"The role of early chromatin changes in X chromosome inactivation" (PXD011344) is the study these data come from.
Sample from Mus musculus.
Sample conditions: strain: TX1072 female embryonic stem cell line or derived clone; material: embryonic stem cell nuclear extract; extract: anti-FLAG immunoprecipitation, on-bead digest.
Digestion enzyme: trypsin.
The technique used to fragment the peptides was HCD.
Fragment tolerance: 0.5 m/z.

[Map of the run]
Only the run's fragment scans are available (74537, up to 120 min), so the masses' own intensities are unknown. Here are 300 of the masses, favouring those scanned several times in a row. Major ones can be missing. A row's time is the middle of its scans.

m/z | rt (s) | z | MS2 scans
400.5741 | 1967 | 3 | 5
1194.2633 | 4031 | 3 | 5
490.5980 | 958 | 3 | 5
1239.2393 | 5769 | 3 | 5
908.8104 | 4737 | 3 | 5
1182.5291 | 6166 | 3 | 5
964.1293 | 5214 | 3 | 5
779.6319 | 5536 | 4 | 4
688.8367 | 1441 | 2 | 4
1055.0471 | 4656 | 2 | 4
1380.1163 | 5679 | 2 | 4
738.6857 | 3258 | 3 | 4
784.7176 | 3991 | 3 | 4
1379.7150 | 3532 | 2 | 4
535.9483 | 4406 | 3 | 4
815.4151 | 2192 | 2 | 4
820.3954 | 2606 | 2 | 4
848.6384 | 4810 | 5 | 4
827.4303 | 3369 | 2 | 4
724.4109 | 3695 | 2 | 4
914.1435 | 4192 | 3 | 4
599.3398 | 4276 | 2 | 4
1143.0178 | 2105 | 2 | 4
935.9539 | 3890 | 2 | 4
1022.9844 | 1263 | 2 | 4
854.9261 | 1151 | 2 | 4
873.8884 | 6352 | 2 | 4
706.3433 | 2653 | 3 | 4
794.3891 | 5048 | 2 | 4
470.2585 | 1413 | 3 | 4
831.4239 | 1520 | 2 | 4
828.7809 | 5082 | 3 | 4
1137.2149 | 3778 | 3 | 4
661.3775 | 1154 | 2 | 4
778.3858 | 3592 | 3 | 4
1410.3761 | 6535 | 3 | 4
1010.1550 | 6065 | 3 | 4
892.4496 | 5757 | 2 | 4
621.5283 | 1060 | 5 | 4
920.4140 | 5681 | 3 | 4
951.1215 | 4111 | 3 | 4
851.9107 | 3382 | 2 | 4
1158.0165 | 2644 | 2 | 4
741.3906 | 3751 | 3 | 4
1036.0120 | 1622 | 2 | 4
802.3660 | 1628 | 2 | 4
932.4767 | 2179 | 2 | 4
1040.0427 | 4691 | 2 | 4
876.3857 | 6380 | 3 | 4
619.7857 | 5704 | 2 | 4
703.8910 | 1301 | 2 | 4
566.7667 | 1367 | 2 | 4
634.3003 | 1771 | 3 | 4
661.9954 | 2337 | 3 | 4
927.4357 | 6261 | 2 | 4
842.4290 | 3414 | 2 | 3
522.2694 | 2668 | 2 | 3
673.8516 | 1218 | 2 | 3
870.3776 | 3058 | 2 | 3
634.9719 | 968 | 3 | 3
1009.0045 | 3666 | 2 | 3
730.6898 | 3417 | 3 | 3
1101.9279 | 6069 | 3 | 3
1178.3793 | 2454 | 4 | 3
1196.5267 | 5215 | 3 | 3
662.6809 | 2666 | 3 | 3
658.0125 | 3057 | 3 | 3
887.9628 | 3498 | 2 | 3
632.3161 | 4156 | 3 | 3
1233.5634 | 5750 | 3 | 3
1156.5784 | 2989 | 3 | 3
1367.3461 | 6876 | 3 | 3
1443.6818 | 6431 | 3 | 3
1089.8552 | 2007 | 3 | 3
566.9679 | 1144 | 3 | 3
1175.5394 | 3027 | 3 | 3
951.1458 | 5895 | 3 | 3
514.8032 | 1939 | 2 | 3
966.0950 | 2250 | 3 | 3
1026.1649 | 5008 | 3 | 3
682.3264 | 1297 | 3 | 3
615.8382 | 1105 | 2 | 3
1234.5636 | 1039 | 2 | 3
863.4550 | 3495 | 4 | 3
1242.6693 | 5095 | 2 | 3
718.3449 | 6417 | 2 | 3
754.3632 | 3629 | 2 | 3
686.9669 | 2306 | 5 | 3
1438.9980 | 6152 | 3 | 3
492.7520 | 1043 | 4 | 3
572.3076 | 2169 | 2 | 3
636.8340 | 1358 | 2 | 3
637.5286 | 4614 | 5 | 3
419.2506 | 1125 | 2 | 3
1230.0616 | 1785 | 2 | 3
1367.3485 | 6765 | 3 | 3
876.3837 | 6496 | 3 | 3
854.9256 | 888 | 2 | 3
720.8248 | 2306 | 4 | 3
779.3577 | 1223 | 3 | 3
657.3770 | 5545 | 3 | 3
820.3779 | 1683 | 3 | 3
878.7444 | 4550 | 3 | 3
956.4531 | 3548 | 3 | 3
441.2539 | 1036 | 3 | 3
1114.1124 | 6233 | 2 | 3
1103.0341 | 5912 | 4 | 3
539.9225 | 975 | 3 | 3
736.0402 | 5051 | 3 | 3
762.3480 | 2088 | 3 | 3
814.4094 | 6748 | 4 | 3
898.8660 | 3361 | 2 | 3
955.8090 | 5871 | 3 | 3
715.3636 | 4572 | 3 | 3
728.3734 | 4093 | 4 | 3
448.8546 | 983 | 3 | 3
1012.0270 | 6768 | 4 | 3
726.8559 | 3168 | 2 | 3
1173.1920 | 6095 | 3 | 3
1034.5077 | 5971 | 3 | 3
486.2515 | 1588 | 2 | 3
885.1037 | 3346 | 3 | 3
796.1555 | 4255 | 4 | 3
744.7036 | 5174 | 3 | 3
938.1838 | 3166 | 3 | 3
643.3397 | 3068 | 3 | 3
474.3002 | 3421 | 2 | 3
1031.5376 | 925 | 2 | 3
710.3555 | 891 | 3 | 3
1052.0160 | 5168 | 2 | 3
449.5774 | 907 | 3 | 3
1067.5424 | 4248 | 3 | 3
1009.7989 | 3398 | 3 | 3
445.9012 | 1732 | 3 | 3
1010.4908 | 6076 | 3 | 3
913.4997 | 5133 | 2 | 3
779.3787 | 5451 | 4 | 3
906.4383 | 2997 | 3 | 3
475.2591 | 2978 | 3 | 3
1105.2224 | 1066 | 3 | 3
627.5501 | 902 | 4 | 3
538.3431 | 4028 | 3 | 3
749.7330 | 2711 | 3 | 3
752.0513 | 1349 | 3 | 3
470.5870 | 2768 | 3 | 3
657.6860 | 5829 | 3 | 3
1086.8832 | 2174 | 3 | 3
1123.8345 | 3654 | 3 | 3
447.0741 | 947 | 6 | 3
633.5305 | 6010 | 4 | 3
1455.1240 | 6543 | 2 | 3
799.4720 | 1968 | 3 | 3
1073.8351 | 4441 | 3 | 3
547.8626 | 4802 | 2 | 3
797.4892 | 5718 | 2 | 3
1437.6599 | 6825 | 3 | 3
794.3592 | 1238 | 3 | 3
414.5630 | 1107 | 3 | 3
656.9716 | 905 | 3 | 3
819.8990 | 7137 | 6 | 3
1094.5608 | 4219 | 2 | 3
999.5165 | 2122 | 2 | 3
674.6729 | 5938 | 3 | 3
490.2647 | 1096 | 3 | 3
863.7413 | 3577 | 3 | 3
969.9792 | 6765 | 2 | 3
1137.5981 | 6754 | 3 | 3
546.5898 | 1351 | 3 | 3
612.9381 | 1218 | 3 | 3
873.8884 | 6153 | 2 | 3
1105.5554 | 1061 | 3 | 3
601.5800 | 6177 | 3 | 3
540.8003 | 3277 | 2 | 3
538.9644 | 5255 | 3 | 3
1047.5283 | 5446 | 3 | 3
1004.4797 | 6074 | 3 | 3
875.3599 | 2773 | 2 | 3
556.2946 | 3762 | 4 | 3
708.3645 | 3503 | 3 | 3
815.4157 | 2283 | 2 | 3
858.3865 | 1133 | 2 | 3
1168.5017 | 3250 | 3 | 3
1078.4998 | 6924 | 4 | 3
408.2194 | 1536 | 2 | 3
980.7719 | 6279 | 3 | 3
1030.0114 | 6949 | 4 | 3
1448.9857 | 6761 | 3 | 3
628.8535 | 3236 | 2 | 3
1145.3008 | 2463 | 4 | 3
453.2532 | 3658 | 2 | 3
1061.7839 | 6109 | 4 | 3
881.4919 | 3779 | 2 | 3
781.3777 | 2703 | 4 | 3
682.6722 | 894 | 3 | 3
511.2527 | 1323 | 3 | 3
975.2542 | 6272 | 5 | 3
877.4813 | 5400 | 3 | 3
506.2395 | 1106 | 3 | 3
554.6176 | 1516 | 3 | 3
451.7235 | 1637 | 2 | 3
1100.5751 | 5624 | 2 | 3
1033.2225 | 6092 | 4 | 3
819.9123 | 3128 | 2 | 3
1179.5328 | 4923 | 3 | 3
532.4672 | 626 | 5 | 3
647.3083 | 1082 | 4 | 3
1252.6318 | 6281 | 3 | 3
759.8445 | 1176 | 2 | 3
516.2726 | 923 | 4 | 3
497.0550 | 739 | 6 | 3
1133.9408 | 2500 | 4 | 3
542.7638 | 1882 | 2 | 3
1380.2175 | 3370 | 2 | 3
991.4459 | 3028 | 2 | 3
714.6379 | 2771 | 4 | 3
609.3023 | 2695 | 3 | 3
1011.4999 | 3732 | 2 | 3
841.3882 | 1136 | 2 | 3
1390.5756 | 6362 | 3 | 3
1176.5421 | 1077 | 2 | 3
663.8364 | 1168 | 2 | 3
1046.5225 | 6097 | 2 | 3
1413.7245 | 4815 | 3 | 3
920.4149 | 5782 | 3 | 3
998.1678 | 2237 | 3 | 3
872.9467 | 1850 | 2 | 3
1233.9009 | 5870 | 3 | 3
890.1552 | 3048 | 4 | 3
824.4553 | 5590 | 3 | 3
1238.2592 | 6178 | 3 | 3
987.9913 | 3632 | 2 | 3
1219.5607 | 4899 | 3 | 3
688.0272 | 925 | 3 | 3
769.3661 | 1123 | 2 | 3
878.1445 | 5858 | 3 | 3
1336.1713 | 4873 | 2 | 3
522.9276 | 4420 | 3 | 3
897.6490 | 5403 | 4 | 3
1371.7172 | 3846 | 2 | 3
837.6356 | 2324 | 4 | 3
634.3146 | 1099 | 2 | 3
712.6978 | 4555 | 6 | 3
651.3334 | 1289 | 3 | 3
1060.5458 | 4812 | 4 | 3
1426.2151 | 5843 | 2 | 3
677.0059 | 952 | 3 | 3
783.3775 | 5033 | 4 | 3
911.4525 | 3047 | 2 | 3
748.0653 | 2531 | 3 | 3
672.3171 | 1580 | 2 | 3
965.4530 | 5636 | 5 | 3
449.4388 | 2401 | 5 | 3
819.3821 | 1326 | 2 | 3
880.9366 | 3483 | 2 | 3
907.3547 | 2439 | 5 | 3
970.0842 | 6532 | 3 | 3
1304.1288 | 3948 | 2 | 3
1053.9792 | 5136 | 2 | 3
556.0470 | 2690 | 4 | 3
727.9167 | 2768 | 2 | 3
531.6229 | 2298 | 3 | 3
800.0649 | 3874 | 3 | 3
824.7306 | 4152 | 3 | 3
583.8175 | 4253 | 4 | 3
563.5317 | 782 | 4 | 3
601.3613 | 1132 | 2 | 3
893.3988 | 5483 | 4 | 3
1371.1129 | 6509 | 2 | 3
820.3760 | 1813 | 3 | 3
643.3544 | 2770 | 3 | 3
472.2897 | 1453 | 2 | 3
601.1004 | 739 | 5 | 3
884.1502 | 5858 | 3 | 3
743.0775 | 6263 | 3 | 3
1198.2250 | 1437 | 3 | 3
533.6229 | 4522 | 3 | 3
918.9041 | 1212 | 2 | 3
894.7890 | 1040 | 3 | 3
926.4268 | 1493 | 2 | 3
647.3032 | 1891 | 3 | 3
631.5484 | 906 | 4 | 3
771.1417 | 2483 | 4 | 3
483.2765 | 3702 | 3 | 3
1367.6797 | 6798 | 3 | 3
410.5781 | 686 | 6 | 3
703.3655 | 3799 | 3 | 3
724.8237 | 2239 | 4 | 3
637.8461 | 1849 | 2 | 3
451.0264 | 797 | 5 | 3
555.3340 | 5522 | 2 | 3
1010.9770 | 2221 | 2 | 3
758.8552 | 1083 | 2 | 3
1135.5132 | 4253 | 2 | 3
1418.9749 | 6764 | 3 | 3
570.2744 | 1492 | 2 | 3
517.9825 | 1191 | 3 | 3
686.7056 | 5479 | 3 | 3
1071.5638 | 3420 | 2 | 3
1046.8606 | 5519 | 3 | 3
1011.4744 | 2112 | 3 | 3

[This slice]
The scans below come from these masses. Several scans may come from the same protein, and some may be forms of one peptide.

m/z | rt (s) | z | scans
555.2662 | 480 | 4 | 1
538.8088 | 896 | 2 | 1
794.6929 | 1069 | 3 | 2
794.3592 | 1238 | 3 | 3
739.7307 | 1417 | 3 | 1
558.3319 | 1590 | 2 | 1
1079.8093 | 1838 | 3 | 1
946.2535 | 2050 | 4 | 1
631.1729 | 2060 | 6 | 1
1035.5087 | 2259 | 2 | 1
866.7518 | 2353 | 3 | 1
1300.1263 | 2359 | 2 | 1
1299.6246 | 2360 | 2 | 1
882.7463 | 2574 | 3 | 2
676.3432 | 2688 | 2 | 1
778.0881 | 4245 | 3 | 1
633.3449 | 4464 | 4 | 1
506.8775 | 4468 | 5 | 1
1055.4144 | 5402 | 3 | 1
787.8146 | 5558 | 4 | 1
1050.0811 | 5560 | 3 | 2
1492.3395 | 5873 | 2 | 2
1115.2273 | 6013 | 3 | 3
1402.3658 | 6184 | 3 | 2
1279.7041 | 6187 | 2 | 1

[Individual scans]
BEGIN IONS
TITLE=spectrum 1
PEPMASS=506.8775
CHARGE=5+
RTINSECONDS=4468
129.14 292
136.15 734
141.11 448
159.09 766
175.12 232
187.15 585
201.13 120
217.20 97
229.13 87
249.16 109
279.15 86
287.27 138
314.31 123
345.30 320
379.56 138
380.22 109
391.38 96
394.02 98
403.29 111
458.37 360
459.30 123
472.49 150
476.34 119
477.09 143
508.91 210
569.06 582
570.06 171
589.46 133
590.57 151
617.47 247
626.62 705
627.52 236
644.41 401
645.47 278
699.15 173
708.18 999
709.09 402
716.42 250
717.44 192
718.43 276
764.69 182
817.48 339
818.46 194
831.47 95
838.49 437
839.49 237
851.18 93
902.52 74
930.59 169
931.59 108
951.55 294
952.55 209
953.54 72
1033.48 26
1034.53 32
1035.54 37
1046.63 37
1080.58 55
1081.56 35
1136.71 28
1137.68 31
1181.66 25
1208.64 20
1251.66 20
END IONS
Peptide: GEVFRVVDTLYDGKLGHWLAVR
Posterior probability: 0.99
What each peak is: 136.15 -> Y immonium | 159.09 -> W immonium | 175.12 -> y1 | 187.15 -> b2 | 217.20 -> b4++ | 345.30 -> y3 | 391.38 -> y6++ | 458.37 -> y4 | 459.30 -> y4 M+1 | 472.49 -> y12+++ | 476.34 -> y8++ | 569.06 -> y10++ | 589.46 -> b5 | 617.47 -> y11-H2O++ | 626.62 -> y11++ | 644.41 -> y5 | 708.18 -> y12++ | 764.69 -> y13++ | 838.49 -> y7 | 839.49 -> y7 M+1 | 902.52 -> b8 | 951.55 -> y8 | 952.55 -> y8 M+1 | 1136.71 -> y10 | 1251.66 -> y11

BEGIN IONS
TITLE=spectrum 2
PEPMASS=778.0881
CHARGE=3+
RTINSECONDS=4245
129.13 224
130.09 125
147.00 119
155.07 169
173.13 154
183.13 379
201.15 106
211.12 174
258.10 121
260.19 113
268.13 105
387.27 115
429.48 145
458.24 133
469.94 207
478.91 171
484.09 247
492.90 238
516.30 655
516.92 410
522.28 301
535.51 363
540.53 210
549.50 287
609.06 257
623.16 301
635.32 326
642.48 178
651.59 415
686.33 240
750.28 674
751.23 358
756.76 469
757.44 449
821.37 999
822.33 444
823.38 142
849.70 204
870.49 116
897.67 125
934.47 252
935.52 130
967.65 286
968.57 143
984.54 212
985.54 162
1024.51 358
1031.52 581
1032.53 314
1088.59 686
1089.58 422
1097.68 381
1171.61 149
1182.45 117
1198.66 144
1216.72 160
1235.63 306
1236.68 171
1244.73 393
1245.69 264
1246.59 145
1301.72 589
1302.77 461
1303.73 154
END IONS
Peptide: EAGFKRPVVLFGPIADIAM[Oxidation]ER
Posterior probability: 0.99
What each peak is: 173.13 -> a2 | 183.13 -> b2-H2O | 201.15 -> b2 | 258.10 -> b3 | 387.27 -> b4-H2O | 492.90 -> b9++ | 516.30 -> y9++ or b5-NH3 | 522.28 -> y4 | 540.53 -> b10-H2O++ | 549.50 -> b10++ | 623.16 -> b11++ | 635.32 -> y5 | 642.48 -> b12-H2O++ | 651.59 -> b12++ | 750.28 -> y6 | 751.23 -> y6 M+1 | 756.76 -> b14++ | 821.37 -> y7 | 822.33 -> y7 M+1 | 849.70 -> b16++ | 934.47 -> y8 | 935.52 -> y8 M+1 | 984.54 -> b9 | 985.54 -> b9 M+1 | 1031.52 -> y9 | 1032.53 -> y9 M+1 | 1088.59 -> y10 | 1089.58 -> y10 M+1 | 1097.68 -> b10 | 1235.63 -> y11 | 1236.68 -> y11 M+1 | 1244.73 -> b11 | 1245.69 -> b11 M+1 | 1301.72 -> b12 | 1302.77 -> b12 M+1

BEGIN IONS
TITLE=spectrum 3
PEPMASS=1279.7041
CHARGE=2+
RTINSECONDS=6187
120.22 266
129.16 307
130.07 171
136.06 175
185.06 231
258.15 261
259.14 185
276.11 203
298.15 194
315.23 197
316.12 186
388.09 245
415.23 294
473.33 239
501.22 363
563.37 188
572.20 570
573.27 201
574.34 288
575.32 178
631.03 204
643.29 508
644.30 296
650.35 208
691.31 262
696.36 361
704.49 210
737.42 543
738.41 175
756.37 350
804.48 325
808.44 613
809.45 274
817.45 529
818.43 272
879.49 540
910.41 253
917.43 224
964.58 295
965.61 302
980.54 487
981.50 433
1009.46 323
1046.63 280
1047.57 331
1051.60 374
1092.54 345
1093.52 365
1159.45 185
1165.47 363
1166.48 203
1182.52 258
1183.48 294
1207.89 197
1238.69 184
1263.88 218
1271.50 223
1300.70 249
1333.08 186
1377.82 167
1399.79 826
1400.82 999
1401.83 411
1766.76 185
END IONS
Peptide: EDAVLYLLEIPKGETVTILAQSR
Posterior probability: 0.90
What each peak is: 136.06 -> Y immonium | 298.15 -> b3-H2O | 415.23 -> b4 | 574.34 -> y5 | 691.31 -> b6 | 804.48 -> b7 | 917.43 -> b8 | 1046.63 -> b9 | 1159.45 -> b10 | 1238.69 -> b11-H2O | 1399.79 -> y13

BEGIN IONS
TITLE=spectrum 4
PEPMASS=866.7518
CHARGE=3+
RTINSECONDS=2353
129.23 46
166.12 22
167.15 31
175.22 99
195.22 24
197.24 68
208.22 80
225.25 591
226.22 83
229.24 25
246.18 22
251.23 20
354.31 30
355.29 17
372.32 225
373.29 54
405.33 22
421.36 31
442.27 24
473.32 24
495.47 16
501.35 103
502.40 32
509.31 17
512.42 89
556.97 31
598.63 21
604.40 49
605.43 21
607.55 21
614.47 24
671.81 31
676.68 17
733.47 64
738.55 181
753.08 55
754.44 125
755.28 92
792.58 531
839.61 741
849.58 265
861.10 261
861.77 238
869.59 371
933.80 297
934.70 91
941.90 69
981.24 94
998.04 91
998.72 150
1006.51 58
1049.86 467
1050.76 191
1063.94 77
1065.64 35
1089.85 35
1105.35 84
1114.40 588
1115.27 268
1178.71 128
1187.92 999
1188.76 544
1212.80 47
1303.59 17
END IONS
Peptide: SHFECEKETPQSLAFTRGEVFR
Posterior probability: 0.99
What each peak is: 175.22 -> y1 | 197.24 -> a2 | 225.25 -> b2 | 251.23 -> b4++ | 354.31 -> b3-H2O | 372.32 -> b3 | 373.29 -> b3 M+1 | 421.36 -> y3 | 473.32 -> a4 | 501.35 -> b4 | 502.40 -> b4 M+1 | 598.63 -> y10++ | 604.40 -> b5 | 605.43 -> b5 M+1 | 607.55 -> y5 | 733.47 -> b6 | 754.44 -> y13++ | 869.59 -> y15++ | 933.80 -> y16++ | 998.04 -> y17++ | 1049.86 -> y18++ | 1065.64 -> y9-NH3 | 1089.85 -> b19++ | 1105.35 -> y19-H2O++ | 1114.40 -> y19++ | 1178.71 -> y10-NH3 or y20-H2O++ | 1187.92 -> y20++ | 1212.80 -> b21++

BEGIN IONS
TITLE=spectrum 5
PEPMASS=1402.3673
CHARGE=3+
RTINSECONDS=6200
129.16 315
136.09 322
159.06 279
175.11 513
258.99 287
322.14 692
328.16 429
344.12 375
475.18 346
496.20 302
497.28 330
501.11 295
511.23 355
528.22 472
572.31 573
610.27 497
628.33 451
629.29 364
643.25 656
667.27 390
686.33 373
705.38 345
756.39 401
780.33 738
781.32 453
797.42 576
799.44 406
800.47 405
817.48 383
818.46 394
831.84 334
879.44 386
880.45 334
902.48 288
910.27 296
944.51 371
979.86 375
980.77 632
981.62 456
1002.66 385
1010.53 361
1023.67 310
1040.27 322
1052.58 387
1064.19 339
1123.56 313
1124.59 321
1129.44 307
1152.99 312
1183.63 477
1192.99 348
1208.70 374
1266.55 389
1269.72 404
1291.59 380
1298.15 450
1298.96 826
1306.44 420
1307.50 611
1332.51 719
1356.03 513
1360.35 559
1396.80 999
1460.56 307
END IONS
Peptide: LAGGNDVGIFVAGIQEGTSAEQEGLQEGDQILKVNTQDFR as its M+1 isotope
Posterior probability: 0.90
What each peak is: 175.11 -> y1 | 322.14 -> y2 | 528.22 -> b6 | 780.33 -> y6 | 781.32 -> y6 M+1 | 797.42 -> b9 | 879.44 -> y7 | 944.51 -> b10 | 1332.51 -> y24++ | 1396.80 -> y25++ | 1460.56 -> y26++

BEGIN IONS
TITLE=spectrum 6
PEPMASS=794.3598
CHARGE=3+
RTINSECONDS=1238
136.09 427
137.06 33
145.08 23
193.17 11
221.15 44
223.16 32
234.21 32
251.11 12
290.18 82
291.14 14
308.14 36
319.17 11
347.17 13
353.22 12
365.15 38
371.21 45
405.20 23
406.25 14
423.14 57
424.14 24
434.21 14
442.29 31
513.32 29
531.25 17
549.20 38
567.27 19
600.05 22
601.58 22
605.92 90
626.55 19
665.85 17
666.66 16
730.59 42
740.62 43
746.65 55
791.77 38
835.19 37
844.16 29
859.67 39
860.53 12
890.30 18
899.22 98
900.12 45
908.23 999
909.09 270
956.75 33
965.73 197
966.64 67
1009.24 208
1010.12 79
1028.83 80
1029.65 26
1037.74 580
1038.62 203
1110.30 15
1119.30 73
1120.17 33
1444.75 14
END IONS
Peptide: GSYGSDPEEEEYRQQLAAHSK
Posterior probability: 0.99
What each peak is: 136.09 -> Y immonium | 145.08 -> b2 | 234.21 -> y2 | 290.18 -> b3-H2O | 308.14 -> b3 | 365.15 -> b4 | 371.21 -> y3 | 442.29 -> y4 | 513.32 -> y5 | 549.20 -> b6-H2O | 601.58 -> y10++ | 605.92 -> y15+++ | 730.59 -> y12++ | 746.65 -> y19+++ | 859.67 -> y14++ | 899.22 -> y15-H2O++ | 908.23 -> y15++ | 965.73 -> y16++ | 1009.24 -> y17++ | 1037.74 -> y18++ | 1119.30 -> y19++

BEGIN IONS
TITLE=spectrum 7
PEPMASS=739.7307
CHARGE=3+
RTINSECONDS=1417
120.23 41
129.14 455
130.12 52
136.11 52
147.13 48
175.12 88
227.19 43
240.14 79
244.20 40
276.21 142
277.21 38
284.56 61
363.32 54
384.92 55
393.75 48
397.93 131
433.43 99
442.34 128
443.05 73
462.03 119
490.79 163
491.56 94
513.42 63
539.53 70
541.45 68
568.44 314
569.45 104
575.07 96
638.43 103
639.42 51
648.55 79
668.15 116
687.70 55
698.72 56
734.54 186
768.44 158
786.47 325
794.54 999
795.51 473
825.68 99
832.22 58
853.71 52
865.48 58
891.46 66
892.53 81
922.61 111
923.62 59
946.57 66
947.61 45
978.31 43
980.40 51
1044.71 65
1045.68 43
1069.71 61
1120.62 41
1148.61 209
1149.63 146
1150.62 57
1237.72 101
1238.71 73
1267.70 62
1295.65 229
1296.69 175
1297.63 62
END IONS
Peptide: DQLRDASPPPAFKPEPPKAR
Posterior probability: 0.99
What each peak is: 120.23 -> F immonium | 175.12 -> y1 | 244.20 -> b2 | 393.75 -> b7++ | 397.93 -> y7++ | 433.43 -> b8-H2O++ | 442.34 -> b8++ | 462.03 -> y8++ | 490.79 -> b9++ | 513.42 -> b4 | 539.53 -> b10++ | 568.44 -> y5 | 569.45 -> y5 M+1 | 575.07 -> b11++ | 648.55 -> b12++ | 668.15 -> y12++ | 768.44 -> b7-H2O | 786.47 -> b7 | 794.54 -> y7 | 825.68 -> b15++ | 922.61 -> y8 | 923.62 -> y8 M+1 | 980.40 -> b9 | 1069.71 -> y9 | 1148.61 -> b11 | 1149.63 -> b11 M+1 | 1237.72 -> y11 | 1238.71 -> y11 M+1 | 1295.65 -> b12 | 1296.69 -> b12 M+1

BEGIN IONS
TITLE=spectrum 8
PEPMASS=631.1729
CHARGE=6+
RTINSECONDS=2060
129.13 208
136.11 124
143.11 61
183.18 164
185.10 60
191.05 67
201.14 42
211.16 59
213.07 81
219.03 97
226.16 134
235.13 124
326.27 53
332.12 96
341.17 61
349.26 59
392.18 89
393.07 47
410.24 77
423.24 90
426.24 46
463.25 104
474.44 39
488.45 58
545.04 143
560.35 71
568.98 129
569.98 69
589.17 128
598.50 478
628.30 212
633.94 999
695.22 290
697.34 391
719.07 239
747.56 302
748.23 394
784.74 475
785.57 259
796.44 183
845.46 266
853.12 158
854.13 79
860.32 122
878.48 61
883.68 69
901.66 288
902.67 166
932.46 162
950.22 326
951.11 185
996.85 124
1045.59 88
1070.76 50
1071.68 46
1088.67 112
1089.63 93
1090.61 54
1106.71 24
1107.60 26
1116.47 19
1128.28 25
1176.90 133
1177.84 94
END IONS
Peptide: HPDIYAVPIKAPKPDAGLPPHMSSRPPEPQKAPSR
Posterior probability: 0.90
What each peak is: 136.11 -> Y immonium | 235.13 -> b2 | 332.12 -> b3-H2O | 341.17 -> y3-H2O | 349.26 -> b6++ | 392.18 -> y7++ | 463.25 -> b4 | 633.94 -> y17+++ | 697.34 -> b6 | 719.07 -> y13++ | 784.74 -> y22+++ or y14++ | 796.44 -> b7 | 853.12 -> y15++ | 883.68 -> y25+++ | 901.66 -> y16++ | 950.22 -> y17++ | 1070.76 -> y20++ | 1088.67 -> y10-H2O | 1089.63 -> y10-H2O M+1 | 1128.28 -> y21++ | 1176.90 -> y22++

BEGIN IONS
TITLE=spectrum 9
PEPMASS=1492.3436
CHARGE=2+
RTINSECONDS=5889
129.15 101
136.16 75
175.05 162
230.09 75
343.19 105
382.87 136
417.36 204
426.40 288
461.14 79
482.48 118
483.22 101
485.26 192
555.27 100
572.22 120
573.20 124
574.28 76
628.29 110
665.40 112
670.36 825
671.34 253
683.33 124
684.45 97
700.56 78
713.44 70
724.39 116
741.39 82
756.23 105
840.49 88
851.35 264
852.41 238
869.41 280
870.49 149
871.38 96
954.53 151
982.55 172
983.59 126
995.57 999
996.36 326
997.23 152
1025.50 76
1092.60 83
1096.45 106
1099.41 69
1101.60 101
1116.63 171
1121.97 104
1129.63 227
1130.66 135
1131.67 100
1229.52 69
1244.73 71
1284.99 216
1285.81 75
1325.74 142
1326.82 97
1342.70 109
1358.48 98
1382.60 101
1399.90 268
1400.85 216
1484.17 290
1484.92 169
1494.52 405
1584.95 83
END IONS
Compared with scan 3, the neutral mass is about 425.28 Da heavier. The peaks in common include that scan's y13. Shifted by that mass: scan 3's b4 to 840.49 (b8 here), b6 to 1116.63 (b10 here), b7 to 1229.52 (b11 here), b8 to 1342.70 (b12 here), b10 to 1584.95 (b14 here).
Peptide: GLVREDAVLYLLEIPKGETVTILAQSR
Posterior probability: 0.90
What each peak is: 136.16 -> Y immonium | 175.05 -> y1 | 426.40 -> b4 | 461.14 -> y4 | 555.27 -> b5 | 670.36 -> b6 | 671.34 -> b6 M+1 | 700.56 -> y13++ | 713.44 -> a7 | 724.39 -> b7-NH3 | 741.39 -> b7 | 840.49 -> b8 | 1116.63 -> b10 | 1229.52 -> b11 | 1325.74 -> b12-NH3 | 1326.82 -> b12-NH3 M+1 | 1342.70 -> b12 | 1399.90 -> y13 | 1400.85 -> y13 M+1 | 1484.17 -> prec-NH3++ | 1584.95 -> b14

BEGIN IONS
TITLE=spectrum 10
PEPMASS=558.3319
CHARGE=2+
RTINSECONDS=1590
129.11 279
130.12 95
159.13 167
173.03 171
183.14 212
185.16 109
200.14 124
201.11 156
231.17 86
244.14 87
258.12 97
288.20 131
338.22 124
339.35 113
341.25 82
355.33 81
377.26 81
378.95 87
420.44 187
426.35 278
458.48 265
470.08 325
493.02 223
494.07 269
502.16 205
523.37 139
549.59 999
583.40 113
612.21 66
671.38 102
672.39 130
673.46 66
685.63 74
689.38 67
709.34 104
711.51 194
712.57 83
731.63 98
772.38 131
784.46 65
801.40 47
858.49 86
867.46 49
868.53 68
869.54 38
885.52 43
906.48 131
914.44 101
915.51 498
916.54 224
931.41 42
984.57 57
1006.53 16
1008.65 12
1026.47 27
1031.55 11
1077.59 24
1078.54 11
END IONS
Compared with scan 2, this peptide measures about 1216.59 Da lighter. Recurring here: scan 2's b2, b3, b9 and b9++.
Peptide: EAGFKRPVVL
Posterior probability: 0.99
What each peak is: 173.03 -> a2 | 183.14 -> b2-H2O | 201.11 -> b2 | 231.17 -> y2 | 258.12 -> b3 | 377.26 -> a4 | 458.48 -> y8++ | 493.02 -> b9++ | 494.07 -> y9++ | 549.59 -> prec-H2O++ | 583.40 -> y5 | 671.38 -> b6-H2O | 672.39 -> b6-NH3 | 673.46 -> b6-NH3 M+1 | 689.38 -> b6 | 711.51 -> y6 | 712.57 -> y6 M+1 | 858.49 -> y7 | 867.46 -> b8-H2O | 868.53 -> b8-NH3 | 869.54 -> b8-NH3 M+1 | 885.52 -> b8 | 915.51 -> y8 | 916.54 -> y8 M+1 | 984.57 -> b9

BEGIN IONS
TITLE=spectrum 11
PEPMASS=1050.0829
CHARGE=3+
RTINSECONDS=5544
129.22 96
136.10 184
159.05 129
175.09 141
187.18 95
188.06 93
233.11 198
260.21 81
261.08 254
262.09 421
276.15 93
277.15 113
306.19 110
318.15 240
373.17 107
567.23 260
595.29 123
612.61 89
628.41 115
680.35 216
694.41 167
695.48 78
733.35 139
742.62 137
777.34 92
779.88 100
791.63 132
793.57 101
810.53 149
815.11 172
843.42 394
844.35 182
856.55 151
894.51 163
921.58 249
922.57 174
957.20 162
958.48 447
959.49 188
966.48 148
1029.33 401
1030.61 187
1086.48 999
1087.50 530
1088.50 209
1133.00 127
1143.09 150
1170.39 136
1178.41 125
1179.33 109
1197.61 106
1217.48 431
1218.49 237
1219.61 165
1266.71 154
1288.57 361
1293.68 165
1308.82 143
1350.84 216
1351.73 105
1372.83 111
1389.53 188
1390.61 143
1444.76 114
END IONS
Peptide: MEGMDDDAEDRMSYLTAMGADYLSCDSR
Posterior probability: 0.99
What each peak is: 136.10 -> Y immonium | 175.09 -> y1 | 233.11 -> a2 | 261.08 -> b2 | 262.09 -> y2 | 318.15 -> b3 | 567.23 -> y5 | 680.35 -> y6 | 843.42 -> y7 | 844.35 -> y7 M+1 | 958.48 -> y8 | 959.49 -> y8 M+1 | 966.48 -> b17++ | 1029.33 -> y9 | 1086.48 -> y10 | 1087.50 -> y10 M+1 | 1178.41 -> y21++ | 1217.48 -> y11 | 1218.49 -> y11 M+1 | 1288.57 -> y12 | 1350.84 -> y24++ | 1389.53 -> y13 | 1390.61 -> y13 M+1 | 1444.76 -> y26++

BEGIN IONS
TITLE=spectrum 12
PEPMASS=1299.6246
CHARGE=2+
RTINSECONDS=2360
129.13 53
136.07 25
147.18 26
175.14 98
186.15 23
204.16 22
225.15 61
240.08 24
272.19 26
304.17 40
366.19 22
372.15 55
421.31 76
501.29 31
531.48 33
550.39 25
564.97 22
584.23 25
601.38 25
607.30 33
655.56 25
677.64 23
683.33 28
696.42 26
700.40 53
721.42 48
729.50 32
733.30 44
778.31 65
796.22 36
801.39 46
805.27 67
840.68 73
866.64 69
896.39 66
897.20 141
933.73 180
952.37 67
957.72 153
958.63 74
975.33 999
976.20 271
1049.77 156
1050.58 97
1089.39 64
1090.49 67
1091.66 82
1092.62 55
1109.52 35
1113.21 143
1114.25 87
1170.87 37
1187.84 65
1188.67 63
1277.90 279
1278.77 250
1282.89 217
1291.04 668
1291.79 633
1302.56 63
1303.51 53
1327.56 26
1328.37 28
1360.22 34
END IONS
The same neutral mass as scan 4, in a different charge state and at about the same time. Shared peaks include that scan's b4, b6, y1, y3, y5, y16++, y18++ and y20++.
Peptide: SHFECEKETPQSLAFTRGEVFR
Posterior probability: 0.99
What each peak is: 175.14 -> y1 | 225.15 -> b2 | 372.15 -> b3 | 421.31 -> y3 | 501.29 -> b4 | 550.39 -> y4 | 607.30 -> y5 | 733.30 -> b6 | 805.27 -> y14++ | 933.73 -> y16++ | 1049.77 -> y18++ | 1091.66 -> b9 | 1092.62 -> b9 M+1 | 1187.84 -> y20++ | 1282.89 -> y11 | 1291.04 -> prec-H2O++

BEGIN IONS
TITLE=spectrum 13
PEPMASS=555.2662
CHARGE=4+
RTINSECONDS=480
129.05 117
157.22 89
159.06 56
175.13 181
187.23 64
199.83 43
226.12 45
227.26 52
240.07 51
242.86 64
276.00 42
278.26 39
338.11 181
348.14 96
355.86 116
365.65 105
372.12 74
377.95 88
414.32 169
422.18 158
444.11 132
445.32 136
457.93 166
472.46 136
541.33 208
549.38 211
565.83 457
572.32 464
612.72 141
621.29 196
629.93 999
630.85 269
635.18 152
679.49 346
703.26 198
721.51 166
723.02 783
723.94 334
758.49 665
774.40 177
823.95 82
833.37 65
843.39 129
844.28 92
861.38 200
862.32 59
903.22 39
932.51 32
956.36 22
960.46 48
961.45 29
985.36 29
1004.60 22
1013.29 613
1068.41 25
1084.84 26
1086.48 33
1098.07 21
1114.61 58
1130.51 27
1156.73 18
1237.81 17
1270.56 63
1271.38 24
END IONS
Peptide: SRAEQMASVQNAQRENAGDR
Posterior probability: 0.99
What each peak is: 175.13 -> y1 | 226.12 -> b2-H2O | 444.11 -> b4 | 565.83 -> y10++ | 572.32 -> b5 | 621.29 -> y11-NH3++ or y11-H2O++ | 629.93 -> y11++ | 679.49 -> y12++ | 703.26 -> b6 | 723.02 -> y13++ | 758.49 -> y14++ | 774.40 -> b7 | 823.95 -> y15++ | 833.37 -> a8 | 843.39 -> b8-H2O | 861.38 -> b8 | 862.32 -> b8 M+1 | 932.51 -> a9 | 960.46 -> b9 | 961.45 -> b9 M+1 | 1130.51 -> y10

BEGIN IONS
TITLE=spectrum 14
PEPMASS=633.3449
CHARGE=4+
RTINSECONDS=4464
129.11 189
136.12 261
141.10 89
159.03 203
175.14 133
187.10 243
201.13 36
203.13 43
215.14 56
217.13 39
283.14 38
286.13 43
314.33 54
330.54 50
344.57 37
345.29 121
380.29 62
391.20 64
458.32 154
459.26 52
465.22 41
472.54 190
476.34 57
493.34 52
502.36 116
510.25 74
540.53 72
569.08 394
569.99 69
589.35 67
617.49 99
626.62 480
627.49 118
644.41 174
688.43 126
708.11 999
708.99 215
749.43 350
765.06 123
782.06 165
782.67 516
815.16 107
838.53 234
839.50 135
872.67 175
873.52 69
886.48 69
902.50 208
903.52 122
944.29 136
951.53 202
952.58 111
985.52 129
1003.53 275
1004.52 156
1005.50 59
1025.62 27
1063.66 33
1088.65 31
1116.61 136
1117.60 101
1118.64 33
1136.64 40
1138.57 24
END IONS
The same neutral mass as scan 1, in a different charge state and at about the same time. Shared peaks include scan 1's y7, y8, y8++, y10, y10++, y11++, y12++ and y12+++.
Peptide: GEVFRVVDTLYDGKLGHWLAVR
Posterior probability: 0.99
What each peak is: 136.12 -> Y immonium | 159.03 -> W immonium | 175.14 -> y1 | 187.10 -> b2 | 286.13 -> b3 | 345.29 -> y3 | 391.20 -> y6++ | 458.32 -> y4 | 459.26 -> y4 M+1 | 472.54 -> y12+++ | 476.34 -> y8++ | 502.36 -> b9++ | 540.53 -> y9++ | 569.08 -> y10++ | 589.35 -> b5 | 617.49 -> y11-H2O++ | 626.62 -> y11++ | 644.41 -> y5 | 688.43 -> b6 | 708.11 -> y12++ | 749.43 -> y19+++ | 815.16 -> y14++ | 838.53 -> y7 | 839.50 -> y7 M+1 | 872.67 -> y15++ | 902.50 -> b8 | 903.52 -> b8 M+1 | 944.29 -> b17++ | 951.53 -> y8 | 952.58 -> y8 M+1 | 985.52 -> b9-H2O | 1003.53 -> b9 | 1004.52 -> b9 M+1 | 1088.65 -> a10 | 1116.61 -> b10 | 1117.60 -> b10 M+1 | 1136.64 -> y10

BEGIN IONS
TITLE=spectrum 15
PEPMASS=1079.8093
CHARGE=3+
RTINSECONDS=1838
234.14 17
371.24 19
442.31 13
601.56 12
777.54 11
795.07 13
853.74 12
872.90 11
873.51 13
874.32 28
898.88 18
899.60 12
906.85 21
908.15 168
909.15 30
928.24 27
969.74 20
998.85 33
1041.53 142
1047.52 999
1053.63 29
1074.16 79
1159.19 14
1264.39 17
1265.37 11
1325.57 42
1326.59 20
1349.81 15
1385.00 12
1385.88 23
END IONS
Peptide: LYQDTRGSYGS[Phospho]DPEEEEYRQQLAAHSK
Posterior probability: 0.50
Lower-ranked matches: LYQDTRGS[Phospho]YGSDPEEEEYRQQLAAHSK (0.30); LYQDT[Phospho]RGSYGSDPEEEEYRQQLAAHSK (0.05)
Positional isomers that this scan does not fully resolve.
What each peak is under the best match: 874.32 -> y23-H3PO4+++ | 906.85 -> y23+++ | 908.15 -> y15++ | 998.85 -> b26-H3PO4+++ | 1047.52 -> prec-H3PO4+++ | 1074.16 -> prec-H2O+++ | 1325.57 -> b12-H3PO4 | 1326.59 -> b12-H3PO4 M+1

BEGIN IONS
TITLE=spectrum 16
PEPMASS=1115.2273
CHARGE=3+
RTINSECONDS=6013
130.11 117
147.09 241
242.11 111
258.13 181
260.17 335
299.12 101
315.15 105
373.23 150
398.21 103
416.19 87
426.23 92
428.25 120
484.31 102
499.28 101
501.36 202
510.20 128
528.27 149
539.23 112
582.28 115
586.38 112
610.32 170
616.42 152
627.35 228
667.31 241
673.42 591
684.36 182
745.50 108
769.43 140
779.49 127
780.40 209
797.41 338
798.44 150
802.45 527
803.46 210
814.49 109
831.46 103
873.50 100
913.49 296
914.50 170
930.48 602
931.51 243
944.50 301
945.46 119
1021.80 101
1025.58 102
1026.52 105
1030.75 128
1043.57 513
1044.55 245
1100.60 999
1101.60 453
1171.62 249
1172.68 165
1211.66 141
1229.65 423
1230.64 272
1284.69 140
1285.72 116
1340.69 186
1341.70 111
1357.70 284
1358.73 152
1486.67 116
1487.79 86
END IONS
Peptide: LAGGNDVGIFVAGIQEGTSAEQEGLQEGDQILK
Posterior probability: 0.99
What each peak is: 130.11 -> y1-NH3 | 147.09 -> y1 | 242.11 -> b3 or y2-H2O | 260.17 -> y2 | 299.12 -> b4 | 373.23 -> y3 | 484.31 -> y4-NH3 | 501.36 -> y4 | 510.20 -> b6-H2O | 528.27 -> b6 | 610.32 -> b7-NH3 | 616.42 -> y5 | 627.35 -> b7 | 667.31 -> b8-NH3 | 673.42 -> y6 | 684.36 -> b8 | 769.43 -> a9 | 779.49 -> y14++ or b9-H2O | 780.40 -> b9-NH3 | 797.41 -> b9 | 798.44 -> b9 M+1 | 802.45 -> y7 | 803.46 -> y7 M+1 | 873.50 -> y16++ | 913.49 -> y8-NH3 | 914.50 -> y8-NH3 M+1 | 930.48 -> y8 | 931.51 -> y8 M+1 | 944.50 -> b10 | 945.46 -> b10 M+1 | 1025.58 -> b11-H2O or y9-H2O | 1026.52 -> b11-NH3 or y9-NH3 | 1030.75 -> y19++ | 1043.57 -> y9 or b11 | 1100.60 -> y10 | 1101.60 -> y10 M+1 | 1171.62 -> b13 | 1172.68 -> b13 M+1 | 1211.66 -> y11-H2O | 1229.65 -> y11 | 1230.64 -> y11 M+1 | 1284.69 -> b14 | 1285.72 -> b14 M+1 | 1340.69 -> y12-NH3 | 1341.70 -> y12-NH3 M+1 | 1357.70 -> y12 | 1358.73 -> y12 M+1 | 1486.67 -> y13 or b30++

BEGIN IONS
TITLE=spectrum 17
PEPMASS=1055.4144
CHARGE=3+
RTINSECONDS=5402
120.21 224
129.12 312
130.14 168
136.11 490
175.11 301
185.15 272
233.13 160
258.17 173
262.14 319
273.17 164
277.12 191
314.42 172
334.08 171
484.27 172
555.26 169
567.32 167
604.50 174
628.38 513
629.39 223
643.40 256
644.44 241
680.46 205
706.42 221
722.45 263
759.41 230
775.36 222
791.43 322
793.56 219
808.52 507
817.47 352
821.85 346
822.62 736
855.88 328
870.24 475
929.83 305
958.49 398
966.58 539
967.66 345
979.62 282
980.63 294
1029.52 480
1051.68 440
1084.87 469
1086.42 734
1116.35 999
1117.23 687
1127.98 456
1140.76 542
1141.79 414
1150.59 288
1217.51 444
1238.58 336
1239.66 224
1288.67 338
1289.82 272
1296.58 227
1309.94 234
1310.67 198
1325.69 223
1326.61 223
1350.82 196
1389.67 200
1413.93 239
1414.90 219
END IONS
Against scan 11, this peptide measures about 15.99 Da heavier. Shared peaks include that scan's y6, y8, y9, y10, y11, y12, y13 and y24++. Moved by the same mass: that scan's b2 to 277.12, b3 to 334.08.
Peptide: M[Oxidation]EGMDDDAEDRMSYLTAMGADYLSCDSR
Posterior probability: 0.85
Lower-ranked matches: MEGMDDDAEDRM[Oxidation]SYLTAMGADYLSCDSR (0.05); MEGM[Oxidation]DDDAEDRMSYLTAMGADYLSCDSR (0.05)
Positional isomers that this scan does not fully resolve.
What each peak is under the best match: 120.21 -> a1 | 136.11 -> Y immonium | 175.11 -> y1 | 233.13 -> b4++ | 262.14 -> y2 | 277.12 -> b2 | 334.08 -> b3 | 567.32 -> y5 | 680.46 -> y6 | 958.49 -> y8 | 1029.52 -> y9 | 1086.42 -> y10 | 1217.51 -> y11 | 1288.67 -> y12 | 1289.82 -> y12 M+1 | 1350.82 -> y24++ | 1389.67 -> y13

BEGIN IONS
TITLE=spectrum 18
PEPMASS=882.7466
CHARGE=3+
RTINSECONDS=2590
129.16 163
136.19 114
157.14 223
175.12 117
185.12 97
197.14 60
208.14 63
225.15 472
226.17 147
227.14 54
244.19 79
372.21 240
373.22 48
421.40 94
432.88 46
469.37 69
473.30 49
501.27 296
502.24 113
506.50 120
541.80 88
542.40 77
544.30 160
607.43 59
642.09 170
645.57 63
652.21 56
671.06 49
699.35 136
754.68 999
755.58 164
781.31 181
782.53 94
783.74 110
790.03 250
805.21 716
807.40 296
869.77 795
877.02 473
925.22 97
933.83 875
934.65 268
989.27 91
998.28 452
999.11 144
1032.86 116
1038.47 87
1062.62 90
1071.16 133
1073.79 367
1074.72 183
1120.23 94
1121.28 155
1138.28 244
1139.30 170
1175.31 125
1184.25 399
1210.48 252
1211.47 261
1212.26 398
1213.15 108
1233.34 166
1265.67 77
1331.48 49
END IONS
Relative to scan 12, this peptide measures about 47.98 Da heavier. The peaks in common include scan 12's b2, b3, b4, y1, y3, y5, y14++ and y16++. Shifted by that mass, divided by the ion's charge: that scan's b6 to 781.31, y18++ to 1073.79, y20++ to 1211.47.
Peptide: SHFEC[Trioxidation]EKETPQSLAFTRGEVFR
Posterior probability: 0.90
What each peak is: 157.14 -> y1-H2O | 175.12 -> y1 | 197.14 -> a2 | 208.14 -> b2-NH3 | 225.15 -> b2 | 372.21 -> b3 | 373.22 -> b3 M+1 | 421.40 -> y3 | 432.88 -> y7++ | 473.30 -> a4 | 501.27 -> b4 | 502.24 -> b4 M+1 | 506.50 -> y8++ | 541.80 -> y9++ | 607.43 -> y5 | 642.09 -> y11++ | 652.21 -> b5 | 754.68 -> y13++ | 781.31 -> b6 | 805.21 -> y14++ | 869.77 -> y15++ | 877.02 -> prec-H2O+++ | 933.83 -> y16++ | 989.27 -> y17-H2O++ | 998.28 -> y17++ | 1038.47 -> b8 | 1073.79 -> y18++ | 1138.28 -> y19++ | 1211.47 -> y20++ | 1265.67 -> y11-NH3

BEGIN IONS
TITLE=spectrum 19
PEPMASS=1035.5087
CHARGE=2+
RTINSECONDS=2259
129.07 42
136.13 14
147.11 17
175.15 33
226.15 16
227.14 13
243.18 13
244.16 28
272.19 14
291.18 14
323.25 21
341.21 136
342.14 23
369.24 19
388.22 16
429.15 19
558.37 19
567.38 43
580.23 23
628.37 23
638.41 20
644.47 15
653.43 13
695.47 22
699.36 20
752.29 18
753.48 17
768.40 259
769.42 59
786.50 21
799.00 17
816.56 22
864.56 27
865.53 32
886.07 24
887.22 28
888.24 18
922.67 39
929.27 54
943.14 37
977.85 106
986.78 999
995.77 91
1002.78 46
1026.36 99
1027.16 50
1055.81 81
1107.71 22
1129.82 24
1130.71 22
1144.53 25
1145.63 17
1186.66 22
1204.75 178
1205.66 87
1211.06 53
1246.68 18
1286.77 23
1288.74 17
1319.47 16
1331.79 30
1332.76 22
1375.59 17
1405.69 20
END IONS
Peptide: DQLRDAS[Phospho]PPPAFKPEPPK
Posterior probability: 0.98
What each peak is: 129.07 -> y1-H2O | 323.25 -> y3-H2O | 341.21 -> y3 | 567.38 -> y5 | 628.37 -> b5 | 695.47 -> y6 | 699.36 -> b6 | 768.40 -> b7-H3PO4 | 769.42 -> b7-H3PO4 M+1 | 816.56 -> b15-H3PO4++ | 929.27 -> y17-H3PO4++ | 977.85 -> y17++ | 986.78 -> prec-H3PO4++ | 1026.36 -> prec-H2O++ | 1107.71 -> y10 | 1186.66 -> y11-H2O | 1204.75 -> y11 | 1205.66 -> y11 M+1 | 1405.69 -> b13-H3PO4

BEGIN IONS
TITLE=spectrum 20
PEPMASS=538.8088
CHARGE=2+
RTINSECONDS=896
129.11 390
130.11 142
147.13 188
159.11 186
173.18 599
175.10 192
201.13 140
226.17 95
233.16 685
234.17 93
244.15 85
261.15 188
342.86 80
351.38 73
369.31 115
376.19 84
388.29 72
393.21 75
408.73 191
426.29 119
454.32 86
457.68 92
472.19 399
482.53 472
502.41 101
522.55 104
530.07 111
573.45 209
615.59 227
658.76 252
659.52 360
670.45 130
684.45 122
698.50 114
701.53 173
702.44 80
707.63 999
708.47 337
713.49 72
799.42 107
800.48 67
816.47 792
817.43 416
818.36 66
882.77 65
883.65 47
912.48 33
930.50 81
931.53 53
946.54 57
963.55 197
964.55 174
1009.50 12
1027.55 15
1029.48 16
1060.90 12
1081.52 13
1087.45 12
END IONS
Peptide: LFDQANKLK
Posterior probability: 0.99
What each peak is: 129.11 -> y1-H2O | 147.13 -> y1 | 233.16 -> a2 | 244.15 -> b2-NH3 | 261.15 -> b2 | 351.38 -> y6++ | 376.19 -> b3 | 388.29 -> y3 | 408.73 -> y7++ | 482.53 -> y8++ | 502.41 -> y4 | 530.07 -> prec-H2O++ | 573.45 -> y5 | 684.45 -> y6-NH3 | 701.53 -> y6 | 702.44 -> y6 M+1 | 799.42 -> b7-H2O or y7-NH3 | 816.47 -> y7 | 912.48 -> b8-H2O | 930.50 -> b8 | 931.53 -> b8 M+1 | 946.54 -> y8-NH3 | 963.55 -> y8

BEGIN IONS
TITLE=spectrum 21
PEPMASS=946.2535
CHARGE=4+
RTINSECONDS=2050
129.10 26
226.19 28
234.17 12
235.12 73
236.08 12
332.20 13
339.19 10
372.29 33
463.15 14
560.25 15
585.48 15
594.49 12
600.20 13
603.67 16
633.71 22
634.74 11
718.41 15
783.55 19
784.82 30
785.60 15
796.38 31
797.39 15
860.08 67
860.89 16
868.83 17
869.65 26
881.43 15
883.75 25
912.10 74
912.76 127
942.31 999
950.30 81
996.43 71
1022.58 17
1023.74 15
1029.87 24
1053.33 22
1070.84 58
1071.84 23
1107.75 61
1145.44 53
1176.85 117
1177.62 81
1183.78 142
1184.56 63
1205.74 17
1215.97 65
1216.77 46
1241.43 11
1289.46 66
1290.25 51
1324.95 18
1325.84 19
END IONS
Same neutral mass as scan 8, in a different charge state and at about the same time. Recurring here: scan 8's b2, b7, y17++, y17+++, y20++, y22++ and y25+++.
Peptide: HPDIYAVPIKAPKPDAGLPPHMSSRPPEPQKAPSR
Posterior probability: 0.90
What each peak is: 235.12 -> b2 | 633.71 -> y17+++ | 796.38 -> b7 | 797.39 -> b7 M+1 | 860.08 -> y24+++ | 883.75 -> y25+++ | 912.76 -> y8 | 950.30 -> y17++ | 996.43 -> y28+++ | 1070.84 -> y20++ | 1176.85 -> y22++ | 1183.78 -> y33+++ | 1215.97 -> y34+++ | 1289.46 -> y24++

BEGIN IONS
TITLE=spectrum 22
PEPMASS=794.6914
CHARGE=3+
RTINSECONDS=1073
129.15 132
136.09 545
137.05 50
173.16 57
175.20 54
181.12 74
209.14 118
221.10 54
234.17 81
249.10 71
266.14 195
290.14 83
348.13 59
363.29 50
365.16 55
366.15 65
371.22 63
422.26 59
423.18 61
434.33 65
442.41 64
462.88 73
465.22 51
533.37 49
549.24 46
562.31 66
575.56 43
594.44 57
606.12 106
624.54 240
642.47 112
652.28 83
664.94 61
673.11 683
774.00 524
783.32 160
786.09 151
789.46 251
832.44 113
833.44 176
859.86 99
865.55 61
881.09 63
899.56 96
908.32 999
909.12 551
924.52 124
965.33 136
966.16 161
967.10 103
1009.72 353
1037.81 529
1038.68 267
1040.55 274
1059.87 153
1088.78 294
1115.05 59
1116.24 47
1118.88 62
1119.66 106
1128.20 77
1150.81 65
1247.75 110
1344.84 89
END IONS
Peptide: GSYGSDPEEEEYRQQLAAHSK as its M+1 isotope
Posterior probability: 0.45
Lower-ranked matches: GSYGSDPEEEEYRQ[Deamidated]QLAAHSK (0.20); GSYGSDPEEEEYRQQ[Deamidated]LAAHSK (0.15)
What each peak is under the best match: 129.15 -> y1-H2O | 136.09 -> Y immonium | 234.17 -> y2 | 290.14 -> b3-H2O | 365.16 -> b4 | 371.22 -> y3 | 549.24 -> b6-H2O | 673.11 -> y17+++ | 786.09 -> y13-H2O++ | 859.86 -> y14++ | 865.55 -> y8-NH3 | 908.32 -> y15++ | 965.33 -> y16++ | 1037.81 -> y18++ | 1118.88 -> y19++

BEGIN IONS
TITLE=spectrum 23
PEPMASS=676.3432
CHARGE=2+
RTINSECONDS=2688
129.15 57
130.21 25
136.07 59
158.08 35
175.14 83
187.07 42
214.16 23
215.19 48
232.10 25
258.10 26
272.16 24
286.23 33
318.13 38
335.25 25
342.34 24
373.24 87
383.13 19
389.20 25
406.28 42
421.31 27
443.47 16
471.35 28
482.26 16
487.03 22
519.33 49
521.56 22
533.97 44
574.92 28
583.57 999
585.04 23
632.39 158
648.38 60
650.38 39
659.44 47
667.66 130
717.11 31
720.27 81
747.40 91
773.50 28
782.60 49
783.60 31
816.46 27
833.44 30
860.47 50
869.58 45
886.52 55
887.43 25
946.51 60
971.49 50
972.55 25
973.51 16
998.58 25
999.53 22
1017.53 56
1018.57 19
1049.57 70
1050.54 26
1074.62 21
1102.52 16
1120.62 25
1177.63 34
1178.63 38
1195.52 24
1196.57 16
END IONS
Peptide: ADVYRDILACGR
Posterior probability: 0.99
What each peak is: 136.07 -> Y immonium | 158.08 -> y1-NH3 | 175.14 -> y1 | 187.07 -> b2 | 214.16 -> y2-H2O | 215.19 -> y2-NH3 | 232.10 -> y2 | 258.10 -> a3 | 286.23 -> b3 | 318.13 -> y3-NH3 | 335.25 -> y3 | 389.20 -> y4-NH3 | 406.28 -> y4 | 421.31 -> a4 | 519.33 -> y5 | 583.57 -> y10++ | 632.39 -> y6 | 667.66 -> prec-H2O++ | 720.27 -> b6 | 747.40 -> y7 | 816.46 -> b7-NH3 | 833.44 -> b7 | 886.52 -> y8-NH3 | 887.43 -> y8-NH3 M+1 | 946.51 -> b8 | 1017.53 -> b9 | 1018.57 -> b9 M+1 | 1049.57 -> y9-NH3 | 1050.54 -> y9-NH3 M+1 | 1102.52 -> b10-H2O | 1120.62 -> b10 | 1177.63 -> b11

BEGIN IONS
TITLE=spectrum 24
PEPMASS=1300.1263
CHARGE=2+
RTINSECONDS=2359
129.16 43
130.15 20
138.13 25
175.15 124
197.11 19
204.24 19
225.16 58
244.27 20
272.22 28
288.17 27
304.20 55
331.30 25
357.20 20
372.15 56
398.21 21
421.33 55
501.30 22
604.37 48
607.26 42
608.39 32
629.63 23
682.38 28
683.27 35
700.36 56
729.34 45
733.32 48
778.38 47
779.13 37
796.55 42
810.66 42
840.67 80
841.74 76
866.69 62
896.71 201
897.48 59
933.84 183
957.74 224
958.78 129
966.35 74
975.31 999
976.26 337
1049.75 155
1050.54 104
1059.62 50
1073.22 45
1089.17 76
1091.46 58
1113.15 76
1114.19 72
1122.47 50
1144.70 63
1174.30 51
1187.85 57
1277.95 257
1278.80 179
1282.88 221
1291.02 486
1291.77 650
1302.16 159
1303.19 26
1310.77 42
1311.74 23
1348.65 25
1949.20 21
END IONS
Peptide: SHFECEKETPQSLAFTRGEVFR as its M+1 isotope
Posterior probability: 0.90
What each peak is: 175.15 -> y1 | 197.11 -> a2 | 225.16 -> b2 | 304.20 -> y2-H2O | 372.15 -> b3 | 421.33 -> y3 | 501.30 -> b4 | 604.37 -> b5 | 607.26 -> y5 | 733.32 -> b6 | 933.84 -> y16++ | 1049.75 -> y18++ | 1091.46 -> b9 | 1187.85 -> y20++ | 1282.88 -> y11 | 1291.02 -> prec-H2O++

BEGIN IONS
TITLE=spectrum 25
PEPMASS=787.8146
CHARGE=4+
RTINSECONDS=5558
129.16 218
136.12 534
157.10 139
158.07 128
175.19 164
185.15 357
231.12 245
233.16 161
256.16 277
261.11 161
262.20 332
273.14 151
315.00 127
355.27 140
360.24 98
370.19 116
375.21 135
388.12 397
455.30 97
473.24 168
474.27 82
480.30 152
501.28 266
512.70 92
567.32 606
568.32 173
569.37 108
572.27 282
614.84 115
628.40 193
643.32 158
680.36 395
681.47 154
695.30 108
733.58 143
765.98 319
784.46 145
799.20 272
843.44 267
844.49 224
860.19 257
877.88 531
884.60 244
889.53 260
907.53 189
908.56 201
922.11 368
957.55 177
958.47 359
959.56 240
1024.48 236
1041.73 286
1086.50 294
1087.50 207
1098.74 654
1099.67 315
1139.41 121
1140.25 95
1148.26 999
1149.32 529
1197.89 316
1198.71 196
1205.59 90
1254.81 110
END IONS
The same neutral mass as scan 11, in a different charge state and at about the same time. Shared peaks include that scan's b2, y1, y2, y5, y6, y7, y8 and y10.
Peptide: MEGMDDDAEDRMSYLTAMGADYLSCDSR
Posterior probability: 0.90
What each peak is: 136.12 -> Y immonium | 175.19 -> y1 | 233.16 -> a2 | 261.11 -> b2 | 262.20 -> y2 | 360.24 -> y3-NH3 | 480.30 -> y4 | 567.32 -> y5 | 568.32 -> y5 M+1 | 680.36 -> y6 | 681.47 -> y6 M+1 | 695.30 -> y13++ | 843.44 -> y7 | 922.11 -> b16-H2O++ | 957.55 -> b17-H2O++ or y26-H2O+++ | 958.47 -> y8 | 959.56 -> y8 M+1 | 1086.50 -> y10 | 1087.50 -> y10 M+1

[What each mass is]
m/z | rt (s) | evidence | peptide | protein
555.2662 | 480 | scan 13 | SRAEQMASVQNAQRENAGDR | Tjp2
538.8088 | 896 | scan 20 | LFDQANKLK | Tjp2
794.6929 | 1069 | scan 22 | GSYGSDPEEEEYRQQLAAHSK as its M+1 isotope (only a guess) | Tjp2, if the peptide is right
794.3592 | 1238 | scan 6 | GSYGSDPEEEEYRQQLAAHSK | Tjp2
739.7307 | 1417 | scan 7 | DQLRDASPPPAFKPEPPKAR | Tjp2
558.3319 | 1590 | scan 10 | EAGFKRPVVL | Tjp2
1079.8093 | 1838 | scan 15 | LYQDTRGSYGS[Phospho]DPEEEEYRQQLAAHSK (site uncertain) | Tjp2
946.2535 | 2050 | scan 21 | HPDIYAVPIKAPKPDAGLPPHMSSRPPEPQKAPSR | Tjp2
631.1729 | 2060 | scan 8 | HPDIYAVPIKAPKPDAGLPPHMSSRPPEPQKAPSR | Tjp2
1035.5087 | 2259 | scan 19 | DQLRDAS[Phospho]PPPAFKPEPPK | Tjp2
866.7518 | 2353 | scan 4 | SHFECEKETPQSLAFTRGEVFR | Tjp2
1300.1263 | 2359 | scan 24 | SHFECEKETPQSLAFTRGEVFR as its M+1 isotope | Tjp2
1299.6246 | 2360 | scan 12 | SHFECEKETPQSLAFTRGEVFR | Tjp2
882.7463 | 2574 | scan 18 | SHFEC[Trioxidation]EKETPQSLAFTRGEVFR | Tjp2
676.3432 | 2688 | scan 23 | ADVYRDILACGR | Tjp2
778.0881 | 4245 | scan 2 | EAGFKRPVVLFGPIADIAM[Oxidation]ER | Tjp2
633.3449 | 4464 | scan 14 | GEVFRVVDTLYDGKLGHWLAVR | Tjp2
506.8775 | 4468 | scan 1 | GEVFRVVDTLYDGKLGHWLAVR | Tjp2
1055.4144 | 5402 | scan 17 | M[Oxidation]EGMDDDAEDRMSYLTAMGADYLSCDSR (site uncertain) | Tjp2
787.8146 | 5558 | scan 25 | MEGMDDDAEDRMSYLTAMGADYLSCDSR | Tjp2
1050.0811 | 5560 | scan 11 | MEGMDDDAEDRMSYLTAMGADYLSCDSR | Tjp2
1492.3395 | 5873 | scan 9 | GLVREDAVLYLLEIPKGETVTILAQSR | Tjp2
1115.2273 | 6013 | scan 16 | LAGGNDVGIFVAGIQEGTSAEQEGLQEGDQILK | Tjp2
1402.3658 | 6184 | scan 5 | LAGGNDVGIFVAGIQEGTSAEQEGLQEGDQILKVNTQDFR as its M+1 isotope | Tjp2
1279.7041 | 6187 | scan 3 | EDAVLYLLEIPKGETVTILAQSR | Tjp2

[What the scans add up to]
- Scans 1, 2, 3, 4, 5, 6, 7, 8, 9, 10, 11, 12, 13, 14, 15, 16, 17, 18, 19, 20, 21, 23, 24 and 25: 17 peptides of Tight junction protein 2 (Tjp2, Q9Z0U1). These scans cover residues 505-583, 591-629, 643-662, 708-728, 821-829, 872-899, 962-981 and 1091-1152 of its 1167 residues. Scan 22 may belong here too.